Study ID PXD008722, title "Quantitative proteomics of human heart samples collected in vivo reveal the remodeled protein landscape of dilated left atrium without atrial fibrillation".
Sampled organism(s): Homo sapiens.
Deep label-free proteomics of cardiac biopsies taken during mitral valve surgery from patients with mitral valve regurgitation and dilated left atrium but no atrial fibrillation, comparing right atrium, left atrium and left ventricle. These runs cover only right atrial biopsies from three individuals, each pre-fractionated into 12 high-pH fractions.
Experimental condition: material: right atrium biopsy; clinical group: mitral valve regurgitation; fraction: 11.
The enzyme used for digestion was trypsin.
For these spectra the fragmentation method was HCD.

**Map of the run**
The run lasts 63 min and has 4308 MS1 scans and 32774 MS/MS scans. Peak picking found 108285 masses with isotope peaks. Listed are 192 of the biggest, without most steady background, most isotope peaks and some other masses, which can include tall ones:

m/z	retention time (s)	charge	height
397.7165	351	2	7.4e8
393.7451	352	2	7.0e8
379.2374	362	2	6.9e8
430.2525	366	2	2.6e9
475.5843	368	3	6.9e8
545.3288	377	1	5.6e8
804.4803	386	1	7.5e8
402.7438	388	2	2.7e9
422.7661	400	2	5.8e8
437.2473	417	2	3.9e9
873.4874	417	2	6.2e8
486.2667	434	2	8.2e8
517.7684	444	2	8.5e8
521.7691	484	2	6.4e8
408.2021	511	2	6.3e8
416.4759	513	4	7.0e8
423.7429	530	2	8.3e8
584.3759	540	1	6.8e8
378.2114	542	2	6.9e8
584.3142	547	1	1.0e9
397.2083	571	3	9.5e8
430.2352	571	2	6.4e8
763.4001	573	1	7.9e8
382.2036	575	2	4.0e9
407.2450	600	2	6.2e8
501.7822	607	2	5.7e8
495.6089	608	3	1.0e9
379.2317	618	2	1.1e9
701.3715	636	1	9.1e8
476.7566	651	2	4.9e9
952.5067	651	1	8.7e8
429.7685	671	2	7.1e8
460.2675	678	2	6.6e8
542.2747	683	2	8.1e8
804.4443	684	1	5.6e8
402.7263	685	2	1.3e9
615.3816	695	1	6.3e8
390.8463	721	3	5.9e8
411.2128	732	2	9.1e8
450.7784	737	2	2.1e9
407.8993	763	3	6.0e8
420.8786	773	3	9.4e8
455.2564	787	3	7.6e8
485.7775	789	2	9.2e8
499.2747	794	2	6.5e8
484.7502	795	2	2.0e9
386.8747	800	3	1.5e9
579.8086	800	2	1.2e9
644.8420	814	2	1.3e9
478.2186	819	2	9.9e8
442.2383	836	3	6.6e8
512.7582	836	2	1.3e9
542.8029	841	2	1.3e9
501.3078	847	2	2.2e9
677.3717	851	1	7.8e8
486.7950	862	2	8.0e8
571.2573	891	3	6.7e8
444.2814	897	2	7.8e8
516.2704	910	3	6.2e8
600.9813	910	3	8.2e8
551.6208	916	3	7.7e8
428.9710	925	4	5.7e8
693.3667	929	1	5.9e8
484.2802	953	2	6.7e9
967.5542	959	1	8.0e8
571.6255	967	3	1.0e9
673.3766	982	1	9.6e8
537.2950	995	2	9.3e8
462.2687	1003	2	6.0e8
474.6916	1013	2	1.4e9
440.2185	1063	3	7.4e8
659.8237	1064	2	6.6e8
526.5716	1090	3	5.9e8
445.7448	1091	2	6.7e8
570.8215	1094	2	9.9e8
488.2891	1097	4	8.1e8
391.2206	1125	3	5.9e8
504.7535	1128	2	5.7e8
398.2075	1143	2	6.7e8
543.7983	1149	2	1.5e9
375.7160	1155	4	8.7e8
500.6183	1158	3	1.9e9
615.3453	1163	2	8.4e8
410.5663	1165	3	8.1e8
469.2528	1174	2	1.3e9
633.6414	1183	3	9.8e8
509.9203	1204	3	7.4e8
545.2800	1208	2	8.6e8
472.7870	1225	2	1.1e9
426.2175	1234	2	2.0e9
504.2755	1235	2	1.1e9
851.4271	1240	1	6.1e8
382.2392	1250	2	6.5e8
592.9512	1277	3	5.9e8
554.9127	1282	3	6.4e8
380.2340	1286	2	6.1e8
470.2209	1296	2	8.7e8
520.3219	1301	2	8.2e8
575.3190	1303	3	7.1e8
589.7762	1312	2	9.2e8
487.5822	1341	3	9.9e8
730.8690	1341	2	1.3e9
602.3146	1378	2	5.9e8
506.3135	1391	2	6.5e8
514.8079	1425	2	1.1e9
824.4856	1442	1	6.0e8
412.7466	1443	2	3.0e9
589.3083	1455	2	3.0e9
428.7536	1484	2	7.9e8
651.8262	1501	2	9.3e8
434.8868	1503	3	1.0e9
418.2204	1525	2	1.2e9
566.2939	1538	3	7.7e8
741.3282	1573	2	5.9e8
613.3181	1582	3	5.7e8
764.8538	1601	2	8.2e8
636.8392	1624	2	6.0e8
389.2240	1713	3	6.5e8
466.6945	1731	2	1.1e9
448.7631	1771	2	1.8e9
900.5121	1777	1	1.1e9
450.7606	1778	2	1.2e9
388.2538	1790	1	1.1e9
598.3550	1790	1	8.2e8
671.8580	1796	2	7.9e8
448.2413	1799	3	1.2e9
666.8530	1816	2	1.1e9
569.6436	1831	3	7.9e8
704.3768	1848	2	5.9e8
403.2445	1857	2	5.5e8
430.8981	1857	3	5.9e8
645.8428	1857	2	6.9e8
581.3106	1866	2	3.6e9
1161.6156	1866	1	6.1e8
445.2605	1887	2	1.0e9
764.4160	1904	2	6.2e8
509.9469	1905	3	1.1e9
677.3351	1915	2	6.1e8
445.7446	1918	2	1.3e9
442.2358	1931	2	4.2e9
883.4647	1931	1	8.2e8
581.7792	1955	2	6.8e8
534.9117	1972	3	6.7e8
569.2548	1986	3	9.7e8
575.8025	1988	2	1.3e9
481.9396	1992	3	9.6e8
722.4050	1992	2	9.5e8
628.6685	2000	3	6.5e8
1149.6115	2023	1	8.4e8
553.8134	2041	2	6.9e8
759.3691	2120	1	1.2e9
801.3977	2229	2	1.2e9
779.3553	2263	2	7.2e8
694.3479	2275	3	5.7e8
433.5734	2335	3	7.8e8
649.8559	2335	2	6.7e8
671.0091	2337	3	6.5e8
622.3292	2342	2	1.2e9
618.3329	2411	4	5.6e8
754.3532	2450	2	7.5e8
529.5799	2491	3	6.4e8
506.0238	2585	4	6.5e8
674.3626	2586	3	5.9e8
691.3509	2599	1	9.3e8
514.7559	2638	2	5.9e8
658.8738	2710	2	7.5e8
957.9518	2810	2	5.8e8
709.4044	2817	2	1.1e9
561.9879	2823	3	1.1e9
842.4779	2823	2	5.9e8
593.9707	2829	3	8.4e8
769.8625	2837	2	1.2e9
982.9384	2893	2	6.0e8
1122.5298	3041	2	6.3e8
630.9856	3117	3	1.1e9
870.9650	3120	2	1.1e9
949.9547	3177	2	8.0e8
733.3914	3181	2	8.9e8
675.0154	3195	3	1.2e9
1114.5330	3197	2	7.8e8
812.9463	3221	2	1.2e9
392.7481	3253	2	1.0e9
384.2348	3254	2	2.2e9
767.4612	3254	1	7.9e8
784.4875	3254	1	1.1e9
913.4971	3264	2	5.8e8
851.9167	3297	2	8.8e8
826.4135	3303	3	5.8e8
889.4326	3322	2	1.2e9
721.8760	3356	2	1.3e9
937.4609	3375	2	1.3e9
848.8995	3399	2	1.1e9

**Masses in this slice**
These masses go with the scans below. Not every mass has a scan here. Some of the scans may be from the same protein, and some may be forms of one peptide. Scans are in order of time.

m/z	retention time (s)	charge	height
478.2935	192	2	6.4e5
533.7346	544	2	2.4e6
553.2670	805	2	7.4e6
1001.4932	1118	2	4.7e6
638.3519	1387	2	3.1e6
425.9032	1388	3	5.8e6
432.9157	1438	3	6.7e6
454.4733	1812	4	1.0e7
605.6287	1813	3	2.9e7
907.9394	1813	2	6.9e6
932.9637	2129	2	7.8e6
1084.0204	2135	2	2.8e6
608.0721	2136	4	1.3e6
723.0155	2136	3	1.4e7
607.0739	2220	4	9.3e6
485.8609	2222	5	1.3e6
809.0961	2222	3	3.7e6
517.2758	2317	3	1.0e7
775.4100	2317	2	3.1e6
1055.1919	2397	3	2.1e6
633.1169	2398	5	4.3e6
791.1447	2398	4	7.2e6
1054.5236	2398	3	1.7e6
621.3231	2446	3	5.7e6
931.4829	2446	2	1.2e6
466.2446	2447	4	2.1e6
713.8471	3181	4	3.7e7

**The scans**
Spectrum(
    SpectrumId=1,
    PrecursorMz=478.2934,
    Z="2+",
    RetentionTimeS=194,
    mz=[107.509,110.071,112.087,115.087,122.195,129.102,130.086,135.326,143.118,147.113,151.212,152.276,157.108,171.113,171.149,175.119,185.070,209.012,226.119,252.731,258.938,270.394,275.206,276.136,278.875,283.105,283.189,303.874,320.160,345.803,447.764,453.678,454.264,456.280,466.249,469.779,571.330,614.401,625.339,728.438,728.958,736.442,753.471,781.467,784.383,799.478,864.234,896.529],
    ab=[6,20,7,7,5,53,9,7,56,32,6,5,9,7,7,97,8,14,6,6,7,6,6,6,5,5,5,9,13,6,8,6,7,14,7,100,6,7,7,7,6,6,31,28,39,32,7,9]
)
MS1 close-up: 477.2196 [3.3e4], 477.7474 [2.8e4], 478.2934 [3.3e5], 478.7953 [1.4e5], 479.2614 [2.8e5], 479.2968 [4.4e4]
Matched peaks:
precursor-NH3++: 469.78
y1: 175.12
y7: 799.48
a7: 753.47
b7: 781.47
y1-H2O: 157.11
y5: 614.40
y6: 728.44
immonium R-NH3: 112.09
b5: 571.33
Match: RANKTPIR
Conf.: very strong, 98%

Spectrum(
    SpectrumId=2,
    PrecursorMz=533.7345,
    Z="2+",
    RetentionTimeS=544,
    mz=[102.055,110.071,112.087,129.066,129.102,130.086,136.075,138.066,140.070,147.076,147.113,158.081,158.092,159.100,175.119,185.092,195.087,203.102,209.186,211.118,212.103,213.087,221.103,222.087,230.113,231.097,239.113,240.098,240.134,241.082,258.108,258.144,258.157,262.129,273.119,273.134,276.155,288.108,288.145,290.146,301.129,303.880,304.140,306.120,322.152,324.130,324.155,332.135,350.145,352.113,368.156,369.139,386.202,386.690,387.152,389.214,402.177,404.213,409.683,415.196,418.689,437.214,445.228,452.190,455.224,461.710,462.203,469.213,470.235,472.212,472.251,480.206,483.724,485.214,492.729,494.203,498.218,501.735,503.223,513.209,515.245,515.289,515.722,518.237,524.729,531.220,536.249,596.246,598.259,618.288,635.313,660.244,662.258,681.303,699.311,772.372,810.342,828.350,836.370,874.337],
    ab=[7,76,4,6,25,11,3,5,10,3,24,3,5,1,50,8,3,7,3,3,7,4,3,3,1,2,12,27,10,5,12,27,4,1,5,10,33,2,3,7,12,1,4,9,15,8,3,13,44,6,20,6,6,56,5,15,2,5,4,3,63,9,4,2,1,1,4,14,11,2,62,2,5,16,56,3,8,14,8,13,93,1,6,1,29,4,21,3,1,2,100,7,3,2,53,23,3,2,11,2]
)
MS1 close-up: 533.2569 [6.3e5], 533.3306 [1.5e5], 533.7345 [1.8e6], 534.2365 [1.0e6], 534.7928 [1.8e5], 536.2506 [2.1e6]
Matched peaks:
y5-CH4SO: 635.31
immonium H: 110.07
y6++: 418.69
y4-CH4SO: 472.25
y6-CH4SO++: 386.69
y5: 699.31
y1: 175.12
b3-H2O: 350.15
precursor-H2O++: 524.73
y6-CH4SO: 772.37
y4: 536.25
b3: 368.16
y3: 389.21
precursor-CH4SO++: 501.74
y7++: 469.21
b4-H2O: 513.21
y6: 836.37
y7-CH4SO++: 437.21
a4: 503.22
a2: 203.10
y2: 290.15
a1: 102.06
b5-H2O: 660.24
y2-NH3: 273.12
y1-NH3: 158.09
b2-H2O: 213.09
b4: 531.22
immonium R-NH3: 112.09
y6-H2O++: 409.68
immonium Y: 136.08
b2: 231.10
y5-H2O: 681.30
b7-H2O: 874.34
b7-CH4SO: 828.35
int. THY: 402.18
y4-H2O: 518.24
Match: ETHYM[+15.9949]VDR
Conf.: very strong, 99%

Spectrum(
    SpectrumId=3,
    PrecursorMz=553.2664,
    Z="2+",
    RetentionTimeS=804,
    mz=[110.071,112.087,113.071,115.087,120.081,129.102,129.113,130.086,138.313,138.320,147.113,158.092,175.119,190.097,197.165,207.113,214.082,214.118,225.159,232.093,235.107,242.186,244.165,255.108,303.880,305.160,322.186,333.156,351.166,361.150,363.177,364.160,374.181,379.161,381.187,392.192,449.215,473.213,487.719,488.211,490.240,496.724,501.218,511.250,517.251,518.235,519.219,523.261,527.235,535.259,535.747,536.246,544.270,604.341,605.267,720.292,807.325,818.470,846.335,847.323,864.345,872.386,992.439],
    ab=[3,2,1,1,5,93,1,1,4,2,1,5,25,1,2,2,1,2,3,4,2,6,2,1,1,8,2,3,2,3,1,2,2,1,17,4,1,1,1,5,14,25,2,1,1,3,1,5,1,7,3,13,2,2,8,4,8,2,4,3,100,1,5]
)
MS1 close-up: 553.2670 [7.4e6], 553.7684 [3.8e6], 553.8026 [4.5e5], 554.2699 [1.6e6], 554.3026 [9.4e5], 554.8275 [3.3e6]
Matched peaks:
y7: 864.35
y8++: 496.72
y1: 175.12
y3: 490.24
y4: 605.27
y6: 807.33
b2: 242.19
y8-NH3++: 488.21
y1-NH3: 158.09
y8: 992.44
y7-H2O: 846.34
y5: 720.29
y7-NH3: 847.32
b2-NH3: 225.16
immonium R-NH3: 112.09
y8-H2O++: 487.72
y3-NH3: 473.21
immonium R: 129.11
Match: LKGSDDWER
Conf.: very strong, 99%

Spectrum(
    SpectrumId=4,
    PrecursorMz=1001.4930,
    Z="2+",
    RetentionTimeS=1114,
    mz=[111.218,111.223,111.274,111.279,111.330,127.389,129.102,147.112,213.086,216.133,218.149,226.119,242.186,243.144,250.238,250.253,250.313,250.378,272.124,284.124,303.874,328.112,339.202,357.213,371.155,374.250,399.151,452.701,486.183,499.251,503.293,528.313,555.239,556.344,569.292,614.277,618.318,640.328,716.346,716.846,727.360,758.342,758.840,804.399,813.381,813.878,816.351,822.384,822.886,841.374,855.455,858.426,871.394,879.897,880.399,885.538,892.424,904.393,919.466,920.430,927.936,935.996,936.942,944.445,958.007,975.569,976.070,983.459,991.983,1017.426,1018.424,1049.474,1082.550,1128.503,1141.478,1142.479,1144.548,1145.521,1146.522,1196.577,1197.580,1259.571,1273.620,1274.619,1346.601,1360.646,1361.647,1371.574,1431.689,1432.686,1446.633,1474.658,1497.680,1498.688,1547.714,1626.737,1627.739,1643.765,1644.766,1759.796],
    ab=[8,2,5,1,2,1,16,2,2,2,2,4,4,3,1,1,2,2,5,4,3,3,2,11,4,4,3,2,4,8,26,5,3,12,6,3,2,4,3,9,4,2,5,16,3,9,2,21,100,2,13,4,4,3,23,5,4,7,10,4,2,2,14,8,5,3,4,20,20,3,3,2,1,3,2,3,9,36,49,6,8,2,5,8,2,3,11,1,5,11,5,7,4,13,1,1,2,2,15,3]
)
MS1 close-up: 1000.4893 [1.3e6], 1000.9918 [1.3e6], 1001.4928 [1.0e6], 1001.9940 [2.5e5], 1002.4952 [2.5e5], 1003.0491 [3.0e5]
Matched peaks:
y1-H2O: 129.10
y5: 556.34
y11: 1144.55
y15: 1474.66
b15: 1446.63
b5: 528.31
b3-NH3: 284.12
b9: 858.43
b13-NH3++: 614.28
y13: 1346.60
y2: 218.15
y12: 1259.57
y1: 147.11
Match: SVNKVGASDPSDSSDPQIAK
Conf.: strong, 90%

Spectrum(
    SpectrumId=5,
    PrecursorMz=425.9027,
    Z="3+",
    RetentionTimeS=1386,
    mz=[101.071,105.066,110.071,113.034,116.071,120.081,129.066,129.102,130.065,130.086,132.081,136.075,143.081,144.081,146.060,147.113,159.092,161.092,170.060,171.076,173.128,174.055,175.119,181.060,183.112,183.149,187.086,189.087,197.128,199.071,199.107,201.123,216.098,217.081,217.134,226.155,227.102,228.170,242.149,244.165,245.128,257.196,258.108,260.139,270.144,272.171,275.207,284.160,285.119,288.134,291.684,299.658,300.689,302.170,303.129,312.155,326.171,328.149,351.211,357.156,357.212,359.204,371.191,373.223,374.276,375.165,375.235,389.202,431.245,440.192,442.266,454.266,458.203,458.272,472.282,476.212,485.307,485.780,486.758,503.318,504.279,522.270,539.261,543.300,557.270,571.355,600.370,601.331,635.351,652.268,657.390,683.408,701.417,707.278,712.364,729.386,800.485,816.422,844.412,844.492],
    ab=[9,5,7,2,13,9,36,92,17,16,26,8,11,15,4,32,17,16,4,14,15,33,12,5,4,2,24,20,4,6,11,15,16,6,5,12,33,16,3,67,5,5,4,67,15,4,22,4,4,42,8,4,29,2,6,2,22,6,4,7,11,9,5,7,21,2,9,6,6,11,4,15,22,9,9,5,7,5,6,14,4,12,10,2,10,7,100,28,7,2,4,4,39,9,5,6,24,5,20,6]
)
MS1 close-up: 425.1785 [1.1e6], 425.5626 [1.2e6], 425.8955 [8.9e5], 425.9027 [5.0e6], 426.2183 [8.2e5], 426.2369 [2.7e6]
Matched peaks:
y5: 600.37
y1-H2O: 129.10
a2: 260.14
b2: 288.13
y6: 701.42
y1: 147.11
y5++: 300.69
y7: 800.49
b4-H2O: 458.20
y2: 275.21
int. PEV: 326.17
y3: 374.28
immonium W: 159.09
y1-NH3: 130.09
int. PEVK: 454.27
y4: 503.32
int. EVK: 357.21
b5-H2O: 557.27
y5-H2O++: 291.68
b3-H2O: 357.16
y4-H2O: 485.31
int. STVT: 389.20
int. TPE: 328.15
b4: 476.21
y9-H2O++: 485.78
y2-H2O: 257.20
int. TVT-H2O: 284.16
y6++: 351.21
y6-H2O: 683.41
y8-H2O++: 442.27
b3: 375.17
int. TVT: 302.17
Match: TWSTVTPEVKK
Conf.: very strong, 99%

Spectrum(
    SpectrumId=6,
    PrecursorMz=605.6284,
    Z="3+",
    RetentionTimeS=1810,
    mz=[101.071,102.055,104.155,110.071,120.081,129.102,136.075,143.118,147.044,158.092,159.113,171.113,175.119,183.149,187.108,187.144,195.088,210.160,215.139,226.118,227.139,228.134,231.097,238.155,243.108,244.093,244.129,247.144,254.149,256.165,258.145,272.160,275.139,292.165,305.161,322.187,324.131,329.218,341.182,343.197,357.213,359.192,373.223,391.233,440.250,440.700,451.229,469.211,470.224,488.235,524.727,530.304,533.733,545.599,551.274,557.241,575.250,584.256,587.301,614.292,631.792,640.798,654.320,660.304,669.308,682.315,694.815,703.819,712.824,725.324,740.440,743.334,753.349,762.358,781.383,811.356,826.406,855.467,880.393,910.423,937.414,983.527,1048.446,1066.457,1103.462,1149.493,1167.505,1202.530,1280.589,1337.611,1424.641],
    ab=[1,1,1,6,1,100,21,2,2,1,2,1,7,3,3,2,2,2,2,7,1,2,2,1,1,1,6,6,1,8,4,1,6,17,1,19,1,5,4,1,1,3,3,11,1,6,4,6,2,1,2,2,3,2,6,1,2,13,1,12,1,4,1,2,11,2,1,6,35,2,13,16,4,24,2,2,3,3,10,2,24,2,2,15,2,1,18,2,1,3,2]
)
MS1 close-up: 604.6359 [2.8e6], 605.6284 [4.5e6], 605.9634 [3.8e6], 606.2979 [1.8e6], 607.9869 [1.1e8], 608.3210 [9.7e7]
Matched peaks:
y12++: 712.82
y7: 937.41
y13++: 762.36
immonium Y: 136.08
y2: 322.19
y9: 1167.51
b2: 292.17
y5: 743.33
y8: 1066.46
y9++: 584.26
y4: 614.29
y11++: 669.31
b3: 391.23
y6: 880.39
y3++: 226.12
y1: 175.12
y7++: 469.21
y12-H2O++: 703.82
immonium H: 110.07
b2-NH3: 275.14
int. VSG: 244.13
y6++: 440.70
y14+++: 551.27
y13-H2O++: 753.35
y10++: 640.80
int. SGL: 258.15
y3: 451.23
y8++: 533.73
y14++: 826.41
y11: 1337.61
b3-H2O: 373.22
int. SGLT: 359.19
int. VS: 187.11
int. GL-CO: 143.12
int. LT-CO: 187.14
y12: 1424.64
y9-H2O++: 575.25
y11-H2O++: 660.30
y8-H2O++: 524.73
int. VS-CO: 159.11
int. LT: 215.14
int. GH: 195.09
y8-H2O: 1048.45
int. TE: 231.10
y5-H2O: 725.32
immonium F: 120.08
int. GL: 171.11
y2-NH3: 305.16
int. VSGL: 357.21
int. GLT: 272.16
int. EGH: 324.13
int. GLT-H2O: 254.15
y9-H2O: 1149.49
immonium E: 102.06
y10: 1280.59
y10-H2O++: 631.79
y1-NH3: 158.09
Match: YKVSGLTEGHEYEFR
Conf.: very strong, 99%

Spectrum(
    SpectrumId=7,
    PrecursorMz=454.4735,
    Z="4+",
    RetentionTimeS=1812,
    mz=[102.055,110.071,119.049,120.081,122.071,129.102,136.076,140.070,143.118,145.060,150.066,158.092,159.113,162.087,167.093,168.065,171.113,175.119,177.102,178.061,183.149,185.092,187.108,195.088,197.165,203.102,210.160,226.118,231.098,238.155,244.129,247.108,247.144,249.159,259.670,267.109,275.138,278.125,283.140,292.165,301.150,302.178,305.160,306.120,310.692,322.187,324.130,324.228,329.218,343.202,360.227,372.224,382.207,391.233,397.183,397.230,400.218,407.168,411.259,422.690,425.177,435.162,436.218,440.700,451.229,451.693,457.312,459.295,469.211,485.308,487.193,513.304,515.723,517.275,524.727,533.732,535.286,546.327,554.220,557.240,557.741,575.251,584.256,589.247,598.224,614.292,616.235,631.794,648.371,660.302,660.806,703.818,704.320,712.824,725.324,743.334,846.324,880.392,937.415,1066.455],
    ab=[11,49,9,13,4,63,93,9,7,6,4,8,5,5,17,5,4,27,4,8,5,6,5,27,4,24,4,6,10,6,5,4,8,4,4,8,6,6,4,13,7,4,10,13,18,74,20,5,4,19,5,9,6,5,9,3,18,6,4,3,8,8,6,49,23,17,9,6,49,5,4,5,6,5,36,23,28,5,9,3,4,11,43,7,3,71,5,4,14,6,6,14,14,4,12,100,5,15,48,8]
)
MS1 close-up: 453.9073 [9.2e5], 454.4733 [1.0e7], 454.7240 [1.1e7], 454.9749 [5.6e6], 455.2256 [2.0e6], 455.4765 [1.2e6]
Same neutral mass as scan 6, in a different charge state and at about the same time. Shared peaks include scan 6's y6, y6++, y7, y7++, y8, y8++, y9++ and y12++.
Matched peaks:
y5: 743.33
immonium Y: 136.08
y2: 322.19
y4: 614.29
immonium H: 110.07
y7++: 469.21
y6++: 440.70
y7: 937.42
y9++: 584.26
y8-H2O++: 524.73
b5: 535.29
y1: 175.12
int. GH: 195.09
int. TE-CO: 203.10
y3: 451.23
y8++: 533.73
int. EGH: 324.13
int. GH-CO: 167.09
y6: 880.39
b6: 648.37
y12-H2O++ 13C: 704.32
y12-H2O++: 703.82
immonium F: 120.08
b2: 292.17
int. EGH-H2O: 306.12
y5-H2O: 725.32
y9-H2O++: 575.25
immonium E: 102.06
y2-NH3: 305.16
int. TE: 231.10
int. KVSG: 372.22
y1-NH3: 158.09
int. TEGH: 425.18
y8: 1066.46
int. HE: 267.11
int. GL-CO: 143.12
y3++: 226.12
y11-H2O++ 13C: 660.81
y11-H2O++: 660.30
b2-NH3: 275.14
int. SG: 145.06
int. VS-CO: 159.11
b5-H2O: 517.28
int. VSG: 244.13
int. VS: 187.11
b3: 391.23
int. GL: 171.11
y10-H2O++: 631.79
int. GHEY: 487.19
y12++: 712.82
Match: YKVSGLTEGHEYEFR
Conf.: very strong, 98%

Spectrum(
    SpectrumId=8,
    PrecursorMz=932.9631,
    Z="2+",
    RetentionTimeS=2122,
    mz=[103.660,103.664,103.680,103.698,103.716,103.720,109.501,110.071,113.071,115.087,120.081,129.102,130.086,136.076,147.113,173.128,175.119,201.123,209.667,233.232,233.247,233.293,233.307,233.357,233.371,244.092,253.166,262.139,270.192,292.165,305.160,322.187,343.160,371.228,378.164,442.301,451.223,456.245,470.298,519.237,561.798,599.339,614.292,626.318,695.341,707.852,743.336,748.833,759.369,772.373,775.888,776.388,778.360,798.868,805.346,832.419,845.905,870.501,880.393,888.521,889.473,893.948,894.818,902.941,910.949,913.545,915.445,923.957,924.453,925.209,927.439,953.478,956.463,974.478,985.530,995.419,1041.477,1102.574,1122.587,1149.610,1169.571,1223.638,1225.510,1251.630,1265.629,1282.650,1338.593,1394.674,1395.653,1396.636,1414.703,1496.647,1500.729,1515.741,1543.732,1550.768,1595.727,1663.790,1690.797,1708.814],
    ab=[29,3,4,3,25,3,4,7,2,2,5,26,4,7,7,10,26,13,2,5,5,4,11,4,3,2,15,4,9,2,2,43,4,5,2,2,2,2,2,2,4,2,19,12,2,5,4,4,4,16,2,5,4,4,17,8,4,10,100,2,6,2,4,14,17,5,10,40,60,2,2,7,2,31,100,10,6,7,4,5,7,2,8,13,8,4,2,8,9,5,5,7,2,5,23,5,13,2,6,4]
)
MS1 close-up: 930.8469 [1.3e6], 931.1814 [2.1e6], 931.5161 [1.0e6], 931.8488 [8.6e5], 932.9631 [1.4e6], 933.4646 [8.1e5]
Matched peaks:
y6: 880.39
b9: 985.53
precursor-NH3++: 924.45
y2: 322.19
precursor-H2O++: 923.96
y1: 175.12
b13: 1543.73
y4: 614.29
b13++: 772.37
b2-NH3: 253.17
int. VT: 201.12
b11: 1251.63
y13: 1595.73
b11++: 626.32
int. VT-CO: 173.13
y7: 995.42
b8: 870.50
b2: 270.19
y9: 1225.51
immonium Y: 136.08
y12: 1496.65
immonium H: 110.07
b14: 1690.80
b12++: 707.85
b12: 1414.70
int. VTGL: 371.23
immonium F: 120.08
a13: 1515.74
y5: 743.34
b10: 1122.59
b14++: 845.91
y12++: 748.83
b10++: 561.80
a11: 1223.64
y10: 1338.59
y2-NH3: 305.16
y3: 451.22
Match: LRVTGLTEDHEYEFR
Conf.: very strong, 99%

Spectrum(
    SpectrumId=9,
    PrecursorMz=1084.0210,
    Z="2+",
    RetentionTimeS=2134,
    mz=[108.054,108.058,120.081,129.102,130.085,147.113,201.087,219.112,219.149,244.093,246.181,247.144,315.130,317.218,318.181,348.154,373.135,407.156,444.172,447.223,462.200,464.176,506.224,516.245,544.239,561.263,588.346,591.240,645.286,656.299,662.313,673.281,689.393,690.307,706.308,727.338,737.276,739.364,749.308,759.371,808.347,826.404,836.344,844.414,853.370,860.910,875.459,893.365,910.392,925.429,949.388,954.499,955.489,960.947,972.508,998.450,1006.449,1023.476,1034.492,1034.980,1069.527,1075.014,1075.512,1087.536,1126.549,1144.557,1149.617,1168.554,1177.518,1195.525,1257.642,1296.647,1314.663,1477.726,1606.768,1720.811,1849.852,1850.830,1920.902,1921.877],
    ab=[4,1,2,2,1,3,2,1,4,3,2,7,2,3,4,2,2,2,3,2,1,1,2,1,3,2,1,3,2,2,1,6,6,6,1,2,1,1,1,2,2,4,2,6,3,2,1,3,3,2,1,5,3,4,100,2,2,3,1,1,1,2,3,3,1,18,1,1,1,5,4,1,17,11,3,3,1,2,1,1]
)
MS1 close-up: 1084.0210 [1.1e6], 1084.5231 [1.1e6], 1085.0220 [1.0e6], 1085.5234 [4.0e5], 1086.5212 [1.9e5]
Matched peaks:
y9: 972.51
y11: 1144.56
y13: 1314.66
y14: 1477.73
b2: 247.14
y6: 689.39
b6: 690.31
b6-NH3: 673.28
y9-H2O: 954.50
b11: 1195.53
a2: 219.15
b3: 318.18
y12: 1257.64
y18++: 960.95
y10: 1087.54
precursor-NH3++: 1075.51
int. EN: 244.09
b9: 1023.48
b8: 910.39
y16: 1720.81
b7: 853.37
y9-NH3: 955.49
b5-NH3: 544.24
y15: 1606.77
y3: 317.22
int. AENE: 444.17
b8-NH3: 893.37
y1: 147.11
b4: 447.22
precursor-H2O++: 1075.01
b9-NH3: 1006.45
b17: 1850.83
int. FAE: 348.15
immonium F: 120.08
y16++: 860.91
b7-NH3: 836.34
y1-H2O: 129.10
b5: 561.26
int. ENE: 373.14
int. NEY: 407.16
y17++: 925.43
int. PGETRD: 656.30
int. AEN: 315.13
y2: 246.18
int. AE: 201.09
y19++: 1034.49
int. FAEN: 462.20
y13-H2O: 1296.65
y5: 588.35
y10-H2O: 1069.53
int. NEYG: 464.18
y1-NH3: 130.09
b11-H2O: 1177.52
y18: 1920.90
y14++: 739.36
y11-H2O: 1126.55
a6: 662.31
y8: 875.46
y17: 1849.85
int. FA: 219.11
Match: VFAENEYGIGDPGETRDAVK
Conf.: very strong, 99%

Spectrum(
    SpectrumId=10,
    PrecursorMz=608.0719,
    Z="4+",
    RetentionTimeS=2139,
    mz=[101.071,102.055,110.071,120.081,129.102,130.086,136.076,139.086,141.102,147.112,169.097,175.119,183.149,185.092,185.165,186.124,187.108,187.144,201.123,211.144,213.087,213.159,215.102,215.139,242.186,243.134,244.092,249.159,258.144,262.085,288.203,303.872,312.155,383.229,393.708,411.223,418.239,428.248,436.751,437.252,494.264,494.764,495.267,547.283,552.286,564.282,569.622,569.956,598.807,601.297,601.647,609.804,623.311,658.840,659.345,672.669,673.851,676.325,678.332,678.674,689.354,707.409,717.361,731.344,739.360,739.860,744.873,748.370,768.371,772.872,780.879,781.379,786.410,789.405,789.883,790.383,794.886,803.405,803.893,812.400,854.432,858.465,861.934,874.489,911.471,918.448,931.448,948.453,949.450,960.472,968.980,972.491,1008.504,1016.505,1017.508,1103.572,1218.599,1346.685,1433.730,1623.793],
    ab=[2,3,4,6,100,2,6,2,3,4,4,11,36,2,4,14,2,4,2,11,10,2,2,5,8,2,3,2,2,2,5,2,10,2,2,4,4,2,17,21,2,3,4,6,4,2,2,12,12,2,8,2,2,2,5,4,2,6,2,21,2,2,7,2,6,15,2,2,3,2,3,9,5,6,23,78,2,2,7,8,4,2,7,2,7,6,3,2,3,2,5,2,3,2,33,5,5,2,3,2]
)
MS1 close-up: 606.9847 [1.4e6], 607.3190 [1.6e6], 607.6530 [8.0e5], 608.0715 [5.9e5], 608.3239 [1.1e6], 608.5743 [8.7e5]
Matched peaks:
y18++: 1017.51
y18+++: 678.67
b2: 186.12
y1: 175.12
int. PDV: 312.16
y14++: 812.40
y16++: 911.47
y14-NH3++: 803.89
y13++: 717.36
y15++: 861.93
y6: 676.33
y7: 789.41
y5: 547.28
y8: 918.45
y17++: 968.98
y10: 1103.57
y11: 1218.60
b2-NH3: 169.10
int. PDVV: 411.22
y4: 418.24
y10++: 552.29
y18-H2O++: 1008.50
immonium E: 102.06
y13: 1433.73
y12++: 673.85
y11++: 609.80
y14: 1623.79
int. PDVVW[+3.9949]: 601.30
b7: 707.41
y12: 1346.69
int. GKEL: 428.25
y14-H2O++: 803.41
y17-NH3++: 960.47
Match: GKPIPDVVW[+3.9949]SKDGKELEETAAR
Conf.: strong, 90%

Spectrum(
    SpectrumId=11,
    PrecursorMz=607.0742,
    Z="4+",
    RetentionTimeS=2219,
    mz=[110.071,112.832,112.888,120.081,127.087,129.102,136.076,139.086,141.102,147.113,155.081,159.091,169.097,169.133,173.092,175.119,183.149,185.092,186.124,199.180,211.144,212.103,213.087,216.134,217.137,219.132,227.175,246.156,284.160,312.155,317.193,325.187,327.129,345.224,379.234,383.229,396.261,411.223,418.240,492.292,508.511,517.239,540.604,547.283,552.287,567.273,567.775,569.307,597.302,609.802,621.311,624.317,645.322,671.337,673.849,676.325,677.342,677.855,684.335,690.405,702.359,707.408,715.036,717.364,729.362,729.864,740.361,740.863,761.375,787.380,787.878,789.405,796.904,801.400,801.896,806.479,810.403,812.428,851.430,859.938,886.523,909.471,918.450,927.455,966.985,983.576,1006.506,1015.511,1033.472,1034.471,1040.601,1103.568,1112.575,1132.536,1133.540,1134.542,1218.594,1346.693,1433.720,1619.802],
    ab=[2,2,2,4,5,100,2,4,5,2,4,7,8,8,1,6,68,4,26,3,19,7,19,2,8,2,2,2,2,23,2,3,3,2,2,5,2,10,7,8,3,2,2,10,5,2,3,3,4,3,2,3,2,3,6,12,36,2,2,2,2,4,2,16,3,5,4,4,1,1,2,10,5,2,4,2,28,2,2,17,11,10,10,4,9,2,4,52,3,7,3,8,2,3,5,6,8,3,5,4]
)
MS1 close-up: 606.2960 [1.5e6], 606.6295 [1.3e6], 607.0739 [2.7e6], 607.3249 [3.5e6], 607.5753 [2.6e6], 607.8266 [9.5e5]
Relative to scan 10, the neutral mass is about 3.99 Da lighter. Recurring here: scan 10's y10, y10++, y11, y11++, y12, y12++, y13 and y13++. Shifted by that mass, divided by the ion's charge: that scan's y14 to 1619.80, y14++ to 810.40, y15++ to 859.94, y16++ to 909.47, y17++ to 966.99.
Matched peaks:
int. PI-CO: 183.15
y18++: 1015.51
y18+++: 677.34
y14++: 810.40
b2: 186.12
int. PDV: 312.16
int. PI: 211.14
int. PD: 213.09
y15++: 859.94
y13++: 717.36
y6: 676.33
y16++: 909.47
int. PDVV: 411.22
y8: 918.45
y5: 547.28
y7: 789.41
y17++: 966.99
b2-NH3: 169.10
y10: 1103.57
y11: 1218.59
y4: 418.24
immonium W: 159.09
y1: 175.12
y12++: 673.85
y13: 1433.72
y10++: 552.29
y18-H2O++: 1006.51
int. TA-H2O: 155.08
int. PD-CO: 185.09
int. PDVVW: 597.30
y14: 1619.80
y14-NH3++: 801.90
b7: 707.41
y11++: 609.80
y12: 1346.69
y3: 317.19
y2: 246.16
int. WSKD: 517.24
b4-NH3: 379.23
y14-H2O++: 801.40
b4: 396.26
y19+++: 715.04
y15-NH3++: 851.43
y14+++: 540.60
int. SK: 216.13
b8: 806.48
int. TA: 173.09
Match: GKPIPDVVWSKDGKELEETAAR
Conf.: very strong, 99%
Further peaks fit a co-eluting peptide: IMDPNIVGSEHYDVAR (3+, m/z 605.96): y3 345.22, b6 684.34, b9 927.46, y9 1033.47, y10 1132.54

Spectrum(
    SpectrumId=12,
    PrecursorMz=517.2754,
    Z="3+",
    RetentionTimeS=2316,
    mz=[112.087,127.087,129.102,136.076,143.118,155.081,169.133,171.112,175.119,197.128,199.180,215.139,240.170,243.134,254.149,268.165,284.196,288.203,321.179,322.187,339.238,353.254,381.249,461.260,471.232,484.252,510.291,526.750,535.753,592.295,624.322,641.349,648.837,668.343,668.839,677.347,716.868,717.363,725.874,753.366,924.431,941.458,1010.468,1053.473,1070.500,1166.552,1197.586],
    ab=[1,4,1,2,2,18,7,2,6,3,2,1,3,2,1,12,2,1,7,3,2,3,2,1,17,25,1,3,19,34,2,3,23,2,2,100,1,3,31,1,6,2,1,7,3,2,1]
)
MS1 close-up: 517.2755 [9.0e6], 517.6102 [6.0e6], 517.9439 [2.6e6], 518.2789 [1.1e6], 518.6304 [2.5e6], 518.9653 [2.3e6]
Matched peaks:
y11++: 677.35
y9++: 592.30
y12++: 725.87
y12+++: 484.25
y10++: 648.84
y8++: 535.75
int. PG: 155.08
y7++: 471.23
int. PGL: 268.17
a2: 169.13
y8-NH3: 1053.47
y4++: 321.18
y7-NH3: 924.43
y1: 175.12
int. PG-CO: 127.09
b2: 197.13
y4: 641.35
y12-NH3++: 717.36
y8-H2O++: 526.75
y8: 1070.50
y2: 322.19
y7: 941.46
int. GL-CO: 143.12
int. PGLI: 381.25
y4-NH3: 624.32
immonium Y: 136.08
int. IE: 243.13
int. GLI: 284.20
y11-NH3++: 668.84
y11-H2O++: 668.34
y9-NH3: 1166.55
int. GL: 171.11
b3: 254.15
y3-NH3: 461.26
y12-H2O++: 716.87
y5-NH3: 753.37
int. PGLIE: 510.29
immonium R-NH3: 112.09
int. IE-CO: 215.14
Match: VPGLIEGNEYRFR
Conf.: very strong, 99%

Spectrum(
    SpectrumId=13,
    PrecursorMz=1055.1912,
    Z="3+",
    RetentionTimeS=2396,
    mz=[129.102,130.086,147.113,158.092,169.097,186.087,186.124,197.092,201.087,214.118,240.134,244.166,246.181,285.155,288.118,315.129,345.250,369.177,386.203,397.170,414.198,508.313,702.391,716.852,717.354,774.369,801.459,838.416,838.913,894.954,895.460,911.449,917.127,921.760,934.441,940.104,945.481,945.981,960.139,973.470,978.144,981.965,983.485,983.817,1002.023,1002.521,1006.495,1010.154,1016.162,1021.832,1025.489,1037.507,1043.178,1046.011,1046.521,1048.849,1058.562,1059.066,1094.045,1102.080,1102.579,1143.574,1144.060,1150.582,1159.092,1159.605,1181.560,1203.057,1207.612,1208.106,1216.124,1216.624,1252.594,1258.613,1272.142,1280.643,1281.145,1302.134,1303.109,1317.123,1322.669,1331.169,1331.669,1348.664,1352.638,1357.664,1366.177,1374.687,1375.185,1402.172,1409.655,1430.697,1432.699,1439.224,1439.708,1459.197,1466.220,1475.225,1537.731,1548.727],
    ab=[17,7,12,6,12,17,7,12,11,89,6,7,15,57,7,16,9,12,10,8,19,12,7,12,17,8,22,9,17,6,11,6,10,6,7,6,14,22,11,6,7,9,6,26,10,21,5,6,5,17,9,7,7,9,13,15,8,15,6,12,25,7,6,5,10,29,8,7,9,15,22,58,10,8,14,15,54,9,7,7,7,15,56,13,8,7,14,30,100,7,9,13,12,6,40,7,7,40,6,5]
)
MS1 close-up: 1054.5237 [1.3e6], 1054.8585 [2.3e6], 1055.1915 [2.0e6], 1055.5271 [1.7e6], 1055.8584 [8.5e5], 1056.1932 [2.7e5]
Matched peaks:
y24++ 13C: 1375.19
b2: 214.12
y21++ 13C: 1216.62
b3: 285.16
y23++ 13C: 1331.67
y22++ 13C: 1281.15
y24++: 1374.69
y26+++ 13C: 983.82
y19++ 13C: 1102.58
y7: 801.46
y16++ 13C: 945.98
y21++: 1216.12
y17++ 13C: 1002.52
b4: 414.20
y14++ 13C: 838.91
y1-H2O: 129.10
y12++ 13C: 717.35
int. NAE: 315.13
precursor-NH3+++: 1048.85
y22++: 1280.64
y23++: 1331.17
y18++ 13C: 1059.07
y2: 246.18
y21-NH3++ 13C: 1208.11
y24-NH3++: 1366.18
y22-NH3++: 1272.14
y16++: 945.48
y25-NH3++: 1430.70
y12++: 716.85
y12: 1432.70
y4: 508.31
y1: 147.11
b2-NH3: 197.09
y19++: 1102.08
y15++ 13C: 895.46
y17++: 1002.02
y20++: 1159.09
a4: 386.20
y3: 345.25
y14++: 838.42
y21-NH3++: 1207.61
b4-NH3: 397.17
y13++: 774.37
y18++: 1058.56
a2: 186.12
y6: 702.39
y26-NH3++: 1466.22
int. AES: 288.12
y1-NH3: 130.09
y15++: 894.95
y26+++: 983.49
y20-NH3++: 1150.58
Match: VNAESTENNSLLTIKDAC[+57.0215]REDVGHYVVK via the M+2 peak
Conf.: strong, 90%
Alternative assignments: VNAESTEN[+0.9840]NSLLTIKDAC[+57.0215]REDVGHYVVK via the M+1 peak - very weak, 5%

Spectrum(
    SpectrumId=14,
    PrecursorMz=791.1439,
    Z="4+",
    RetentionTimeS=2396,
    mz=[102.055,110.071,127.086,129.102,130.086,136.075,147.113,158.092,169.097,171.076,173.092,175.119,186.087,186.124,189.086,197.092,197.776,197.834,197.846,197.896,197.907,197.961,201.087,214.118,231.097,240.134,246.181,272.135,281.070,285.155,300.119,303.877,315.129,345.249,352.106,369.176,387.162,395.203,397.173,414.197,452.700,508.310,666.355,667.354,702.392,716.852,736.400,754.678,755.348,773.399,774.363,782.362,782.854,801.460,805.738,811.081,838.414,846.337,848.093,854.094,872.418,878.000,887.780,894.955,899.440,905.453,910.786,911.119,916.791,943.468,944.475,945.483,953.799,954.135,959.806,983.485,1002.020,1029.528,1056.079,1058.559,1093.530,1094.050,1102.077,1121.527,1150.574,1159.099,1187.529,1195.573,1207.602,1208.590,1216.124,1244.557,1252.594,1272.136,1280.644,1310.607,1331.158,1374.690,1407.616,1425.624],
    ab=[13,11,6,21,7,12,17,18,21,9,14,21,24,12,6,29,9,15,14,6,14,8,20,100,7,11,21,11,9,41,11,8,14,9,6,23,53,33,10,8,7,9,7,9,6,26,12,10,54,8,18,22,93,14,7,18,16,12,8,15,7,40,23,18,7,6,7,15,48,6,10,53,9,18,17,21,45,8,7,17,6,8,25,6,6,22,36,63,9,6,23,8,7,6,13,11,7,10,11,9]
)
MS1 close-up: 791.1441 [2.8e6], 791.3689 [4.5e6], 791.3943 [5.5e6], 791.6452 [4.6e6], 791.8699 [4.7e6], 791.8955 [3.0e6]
Matched peaks:
b2: 214.12
y16++: 945.48
y24+++: 916.79
y17++: 1002.02
b3: 285.16
b2-NH3: 197.09
y12++: 716.85
y19++: 1102.08
int. NA: 186.09
y23+++: 887.78
y21++: 1216.12
y20++: 1159.10
y1-H2O: 129.10
y2: 246.18
y26+++: 983.49
int. AE: 201.09
y13++: 774.36
y15++: 894.96
y21+++: 811.08
int. NA-CO: 158.09
y25+++: 959.81
y18++: 1058.56
y1: 147.11
y14++: 838.41
y22+++: 854.09
int. AE-CO: 173.09
int. NAE: 315.13
y7: 801.46
immonium E: 102.06
y22++: 1280.64
a2: 186.12
immonium Y: 136.08
immonium H: 110.07
b4-NH3: 397.17
y24++: 1374.69
y4: 508.31
y3: 345.25
y21-NH3++: 1207.60
int. ST-H2O: 171.08
b4: 414.20
y23++: 1331.16
y1-NH3: 130.09
int. TE: 231.10
y6: 702.39
int. ST: 189.09
y22-NH3++: 1272.14
Match: VNAESTENNSLLTIKDAC[+57.0215]REDVGHYVVK
Conf.: very strong, 99%
Further peaks fit a co-eluting peptide: RDDGSWEVIEGYR (2+, m/z 791.37): y1 175.12, b2 272.14, b3 387.16, y3 395.20, y6 736.40, b7 846.34, b10 1187.53, y10 1195.57, b11 1244.56, y11 1310.61, b12 1407.62, y12 1425.62

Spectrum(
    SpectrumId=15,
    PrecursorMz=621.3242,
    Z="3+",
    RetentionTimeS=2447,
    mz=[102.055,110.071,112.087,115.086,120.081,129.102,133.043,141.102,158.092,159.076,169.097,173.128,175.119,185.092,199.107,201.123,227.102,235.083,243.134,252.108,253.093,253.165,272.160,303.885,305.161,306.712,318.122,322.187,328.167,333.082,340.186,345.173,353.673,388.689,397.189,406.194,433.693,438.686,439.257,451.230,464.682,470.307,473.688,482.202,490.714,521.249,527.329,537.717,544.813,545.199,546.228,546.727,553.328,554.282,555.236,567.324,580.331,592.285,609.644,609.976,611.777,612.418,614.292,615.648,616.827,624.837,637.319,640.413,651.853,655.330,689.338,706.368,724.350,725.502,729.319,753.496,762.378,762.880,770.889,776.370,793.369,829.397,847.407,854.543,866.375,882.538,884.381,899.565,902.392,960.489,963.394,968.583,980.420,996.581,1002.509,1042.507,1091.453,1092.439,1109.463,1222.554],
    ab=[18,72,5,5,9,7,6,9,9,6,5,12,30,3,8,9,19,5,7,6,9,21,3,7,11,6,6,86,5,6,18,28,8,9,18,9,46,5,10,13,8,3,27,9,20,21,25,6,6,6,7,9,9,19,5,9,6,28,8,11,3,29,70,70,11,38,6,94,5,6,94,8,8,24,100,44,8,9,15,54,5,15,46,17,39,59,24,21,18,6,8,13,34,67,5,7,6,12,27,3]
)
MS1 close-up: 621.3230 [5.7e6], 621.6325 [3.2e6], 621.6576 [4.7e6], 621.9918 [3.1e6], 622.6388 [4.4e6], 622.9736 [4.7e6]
Matched peaks:
y5: 729.32
b6: 640.41
y2: 322.19
immonium H: 110.07
precursor-NH3+++: 615.65
y4: 614.29
b9: 996.58
b8: 882.54
y6++: 433.69
b7: 753.50
y6: 866.38
b11++: 624.84
y7: 980.42
y1: 175.12
a6: 612.42
y8: 1109.46
b5: 527.33
a7: 725.50
b2-NH3: 253.17
y7++: 490.71
immonium E: 102.06
a8: 854.54
b13++: 770.89
y3: 451.23
a9: 968.58
y8-NH3: 1092.44
int. VT-CO: 173.13
y2-NH3: 305.16
immonium F: 120.08
int. HD: 253.09
int. VT: 201.12
y7-NH3++: 482.20
y1-NH3: 158.09
y8-NH3++: 546.73
b10++: 567.32
b13-NH3++ 13C: 762.88
y7-NH3: 963.39
b12++: 706.37
b13-NH3++: 762.38
int. IE: 243.13
y8-H2O++: 546.23
y8-H2O: 1091.45
int. NH: 252.11
int. HDYE: 545.20
int. TG: 159.08
y8++: 555.24
immonium R-NH3: 112.09
y9++: 611.78
int. TGL: 272.16
b4: 470.31
y9: 1222.55
Match: LRVTGLIENHDYEFR
Conf.: very strong, 99%
Further peaks fit a co-eluting peptide: PEIVDTC[+57.0215]SLASPASVC[+57.0215]R (3+, m/z 621.30): b2 227.10, b3 340.19, b4 439.26, y4 521.25, b5 554.28, y5 592.29, b6 655.33, y6 689.34, y7 776.37, y8 847.41, b8 902.39, y9 960.49

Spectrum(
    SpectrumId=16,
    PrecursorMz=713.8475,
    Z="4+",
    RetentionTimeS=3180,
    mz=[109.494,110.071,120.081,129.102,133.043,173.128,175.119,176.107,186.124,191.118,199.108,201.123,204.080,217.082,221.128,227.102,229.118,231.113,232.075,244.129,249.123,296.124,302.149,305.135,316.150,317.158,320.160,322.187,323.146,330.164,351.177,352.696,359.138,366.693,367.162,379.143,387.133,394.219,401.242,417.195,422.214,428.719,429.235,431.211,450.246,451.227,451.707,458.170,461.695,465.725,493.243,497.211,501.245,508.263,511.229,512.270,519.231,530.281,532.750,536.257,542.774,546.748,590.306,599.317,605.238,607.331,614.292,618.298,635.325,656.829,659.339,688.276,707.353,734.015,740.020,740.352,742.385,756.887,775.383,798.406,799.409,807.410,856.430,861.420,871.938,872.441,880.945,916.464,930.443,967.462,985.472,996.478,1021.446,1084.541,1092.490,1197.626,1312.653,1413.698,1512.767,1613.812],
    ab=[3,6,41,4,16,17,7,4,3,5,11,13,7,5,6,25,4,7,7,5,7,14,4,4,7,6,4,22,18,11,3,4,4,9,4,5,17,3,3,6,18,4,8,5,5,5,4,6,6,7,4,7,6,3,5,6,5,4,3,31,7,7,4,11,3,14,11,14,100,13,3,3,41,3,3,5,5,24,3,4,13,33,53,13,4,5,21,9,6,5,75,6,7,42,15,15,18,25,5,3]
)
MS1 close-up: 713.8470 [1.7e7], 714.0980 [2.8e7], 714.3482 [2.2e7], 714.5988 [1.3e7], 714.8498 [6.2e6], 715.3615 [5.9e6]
Matched peaks:
b6: 635.33
y8: 985.47
y7: 856.43
y9: 1084.54
y12++: 707.35
immonium F: 120.08
y14++: 807.41
b5: 536.26
y12: 1413.70
int. PE: 227.10
y13++: 756.89
y2: 322.19
y15++: 880.95
b3: 323.15
b4: 422.21
y11: 1312.65
int. TV-CO: 173.13
int. PEC[+57.0215]: 387.13
immonium C(cam): 133.04
y10: 1197.63
b10: 1092.49
b6-NH3: 618.30
a6: 607.33
int. TV: 201.12
y11++: 656.83
b8: 861.42
y6: 799.41
int. PE-CO: 199.11
y10++: 599.32
y4: 614.29
int. TDL: 330.16
y16++: 916.46
b7++: 366.69
int. VTDL: 429.24
int. FT-H2O: 231.11
y9++: 542.77
int. FT: 249.12
b10++: 546.75
int. C[+57.0215]A: 232.08
int. C[+57.0215]A-CO: 204.08
y1: 175.12
int. VTD: 316.15
b9: 1021.45
int. PEC[+57.0215]A: 458.17
y17++: 996.48
immonium H: 110.07
int. FT-CO: 221.13
int. TVTD: 417.20
y19+++ 13C: 740.35
y5: 742.39
int. C[+57.0215]AF: 379.14
int. TD: 217.08
y3: 451.23
y13: 1512.77
y15-H2O++ 13C: 872.44
b5-NH3: 519.23
y8-H2O: 967.46
int. HVNV: 450.25
b9++: 511.23
b8++: 431.21
int. AFT: 320.16
y8++: 493.24
y7++: 428.72
y10-H2O++: 590.31
int. DL: 229.12
y15-H2O++: 871.94
int. AFT-H2O: 302.15
y14-H2O++: 798.41
b3-H2O: 305.14
int. GK: 186.12
a4: 394.22
y14: 1613.81
int. NHV: 351.18
y19+++: 740.02
int. PEC[+57.0215]AF: 605.24
a5: 508.26
Match: ANHVNVPEC[+57.0215]AFTVTDLVEGGKYEFR
Conf.: very strong, 99%

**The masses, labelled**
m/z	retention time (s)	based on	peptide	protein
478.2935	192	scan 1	RANKTPIR	TTN
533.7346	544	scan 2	ETHYM[+15.9949]VDR	TTN
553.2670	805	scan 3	LKGSDDWER	TTN
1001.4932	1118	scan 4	SVNKVGASDPSDSSDPQIAK	TTN
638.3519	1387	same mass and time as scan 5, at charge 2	TWSTVTPEVKK	TTN
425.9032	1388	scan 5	TWSTVTPEVKK	TTN
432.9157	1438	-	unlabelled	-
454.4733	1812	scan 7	YKVSGLTEGHEYEFR	TTN
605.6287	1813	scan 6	YKVSGLTEGHEYEFR	TTN
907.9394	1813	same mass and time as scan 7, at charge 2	YKVSGLTEGHEYEFR	TTN
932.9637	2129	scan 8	LRVTGLTEDHEYEFR	TTN
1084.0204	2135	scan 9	VFAENEYGIGDPGETRDAVK	TTN
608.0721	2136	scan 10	GKPIPDVVW[+3.9949]SKDGKELEETAAR	TTN
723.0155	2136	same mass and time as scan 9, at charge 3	VFAENEYGIGDPGETRDAVK	TTN
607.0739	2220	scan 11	GKPIPDVVWSKDGKELEETAAR	TTN
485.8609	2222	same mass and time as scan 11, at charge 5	GKPIPDVVWSKDGKELEETAAR	TTN
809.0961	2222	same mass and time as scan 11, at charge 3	GKPIPDVVWSKDGKELEETAAR	TTN
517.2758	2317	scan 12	VPGLIEGNEYRFR	TTN
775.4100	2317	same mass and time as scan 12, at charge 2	VPGLIEGNEYRFR	TTN
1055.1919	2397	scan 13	VNAESTENNSLLTIKDAC[+57.0215]REDVGHYVVK via the M+2 peak	TTN
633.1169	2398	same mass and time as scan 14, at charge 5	VNAESTENNSLLTIKDAC[+57.0215]REDVGHYVVK	TTN
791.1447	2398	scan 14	VNAESTENNSLLTIKDAC[+57.0215]REDVGHYVVK	TTN
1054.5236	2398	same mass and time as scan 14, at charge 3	VNAESTENNSLLTIKDAC[+57.0215]REDVGHYVVK	TTN
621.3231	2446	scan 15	LRVTGLIENHDYEFR	TTN
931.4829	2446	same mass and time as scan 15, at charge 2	LRVTGLIENHDYEFR	TTN
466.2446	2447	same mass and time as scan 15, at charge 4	LRVTGLIENHDYEFR	TTN
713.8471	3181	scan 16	ANHVNVPEC[+57.0215]AFTVTDLVEGGKYEFR	TTN

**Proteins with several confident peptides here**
- Scans 1, 2, 3, 4, 5, 6, 7, 8, 9, 10, 11, 12, 13, 14, 15 and 16: 13 peptides of Titin (TTN, Q8WZ42). These scans cover residues 18793-18805, 19068-19076, 19084-19091, 19671-19681, 20787-20806, 21151-21158, 21250-21274, 22641-22655, 23121-23148, 23723-23737, 24805-24819, 25660-25681 and 27086-27105 of its 34350 residues.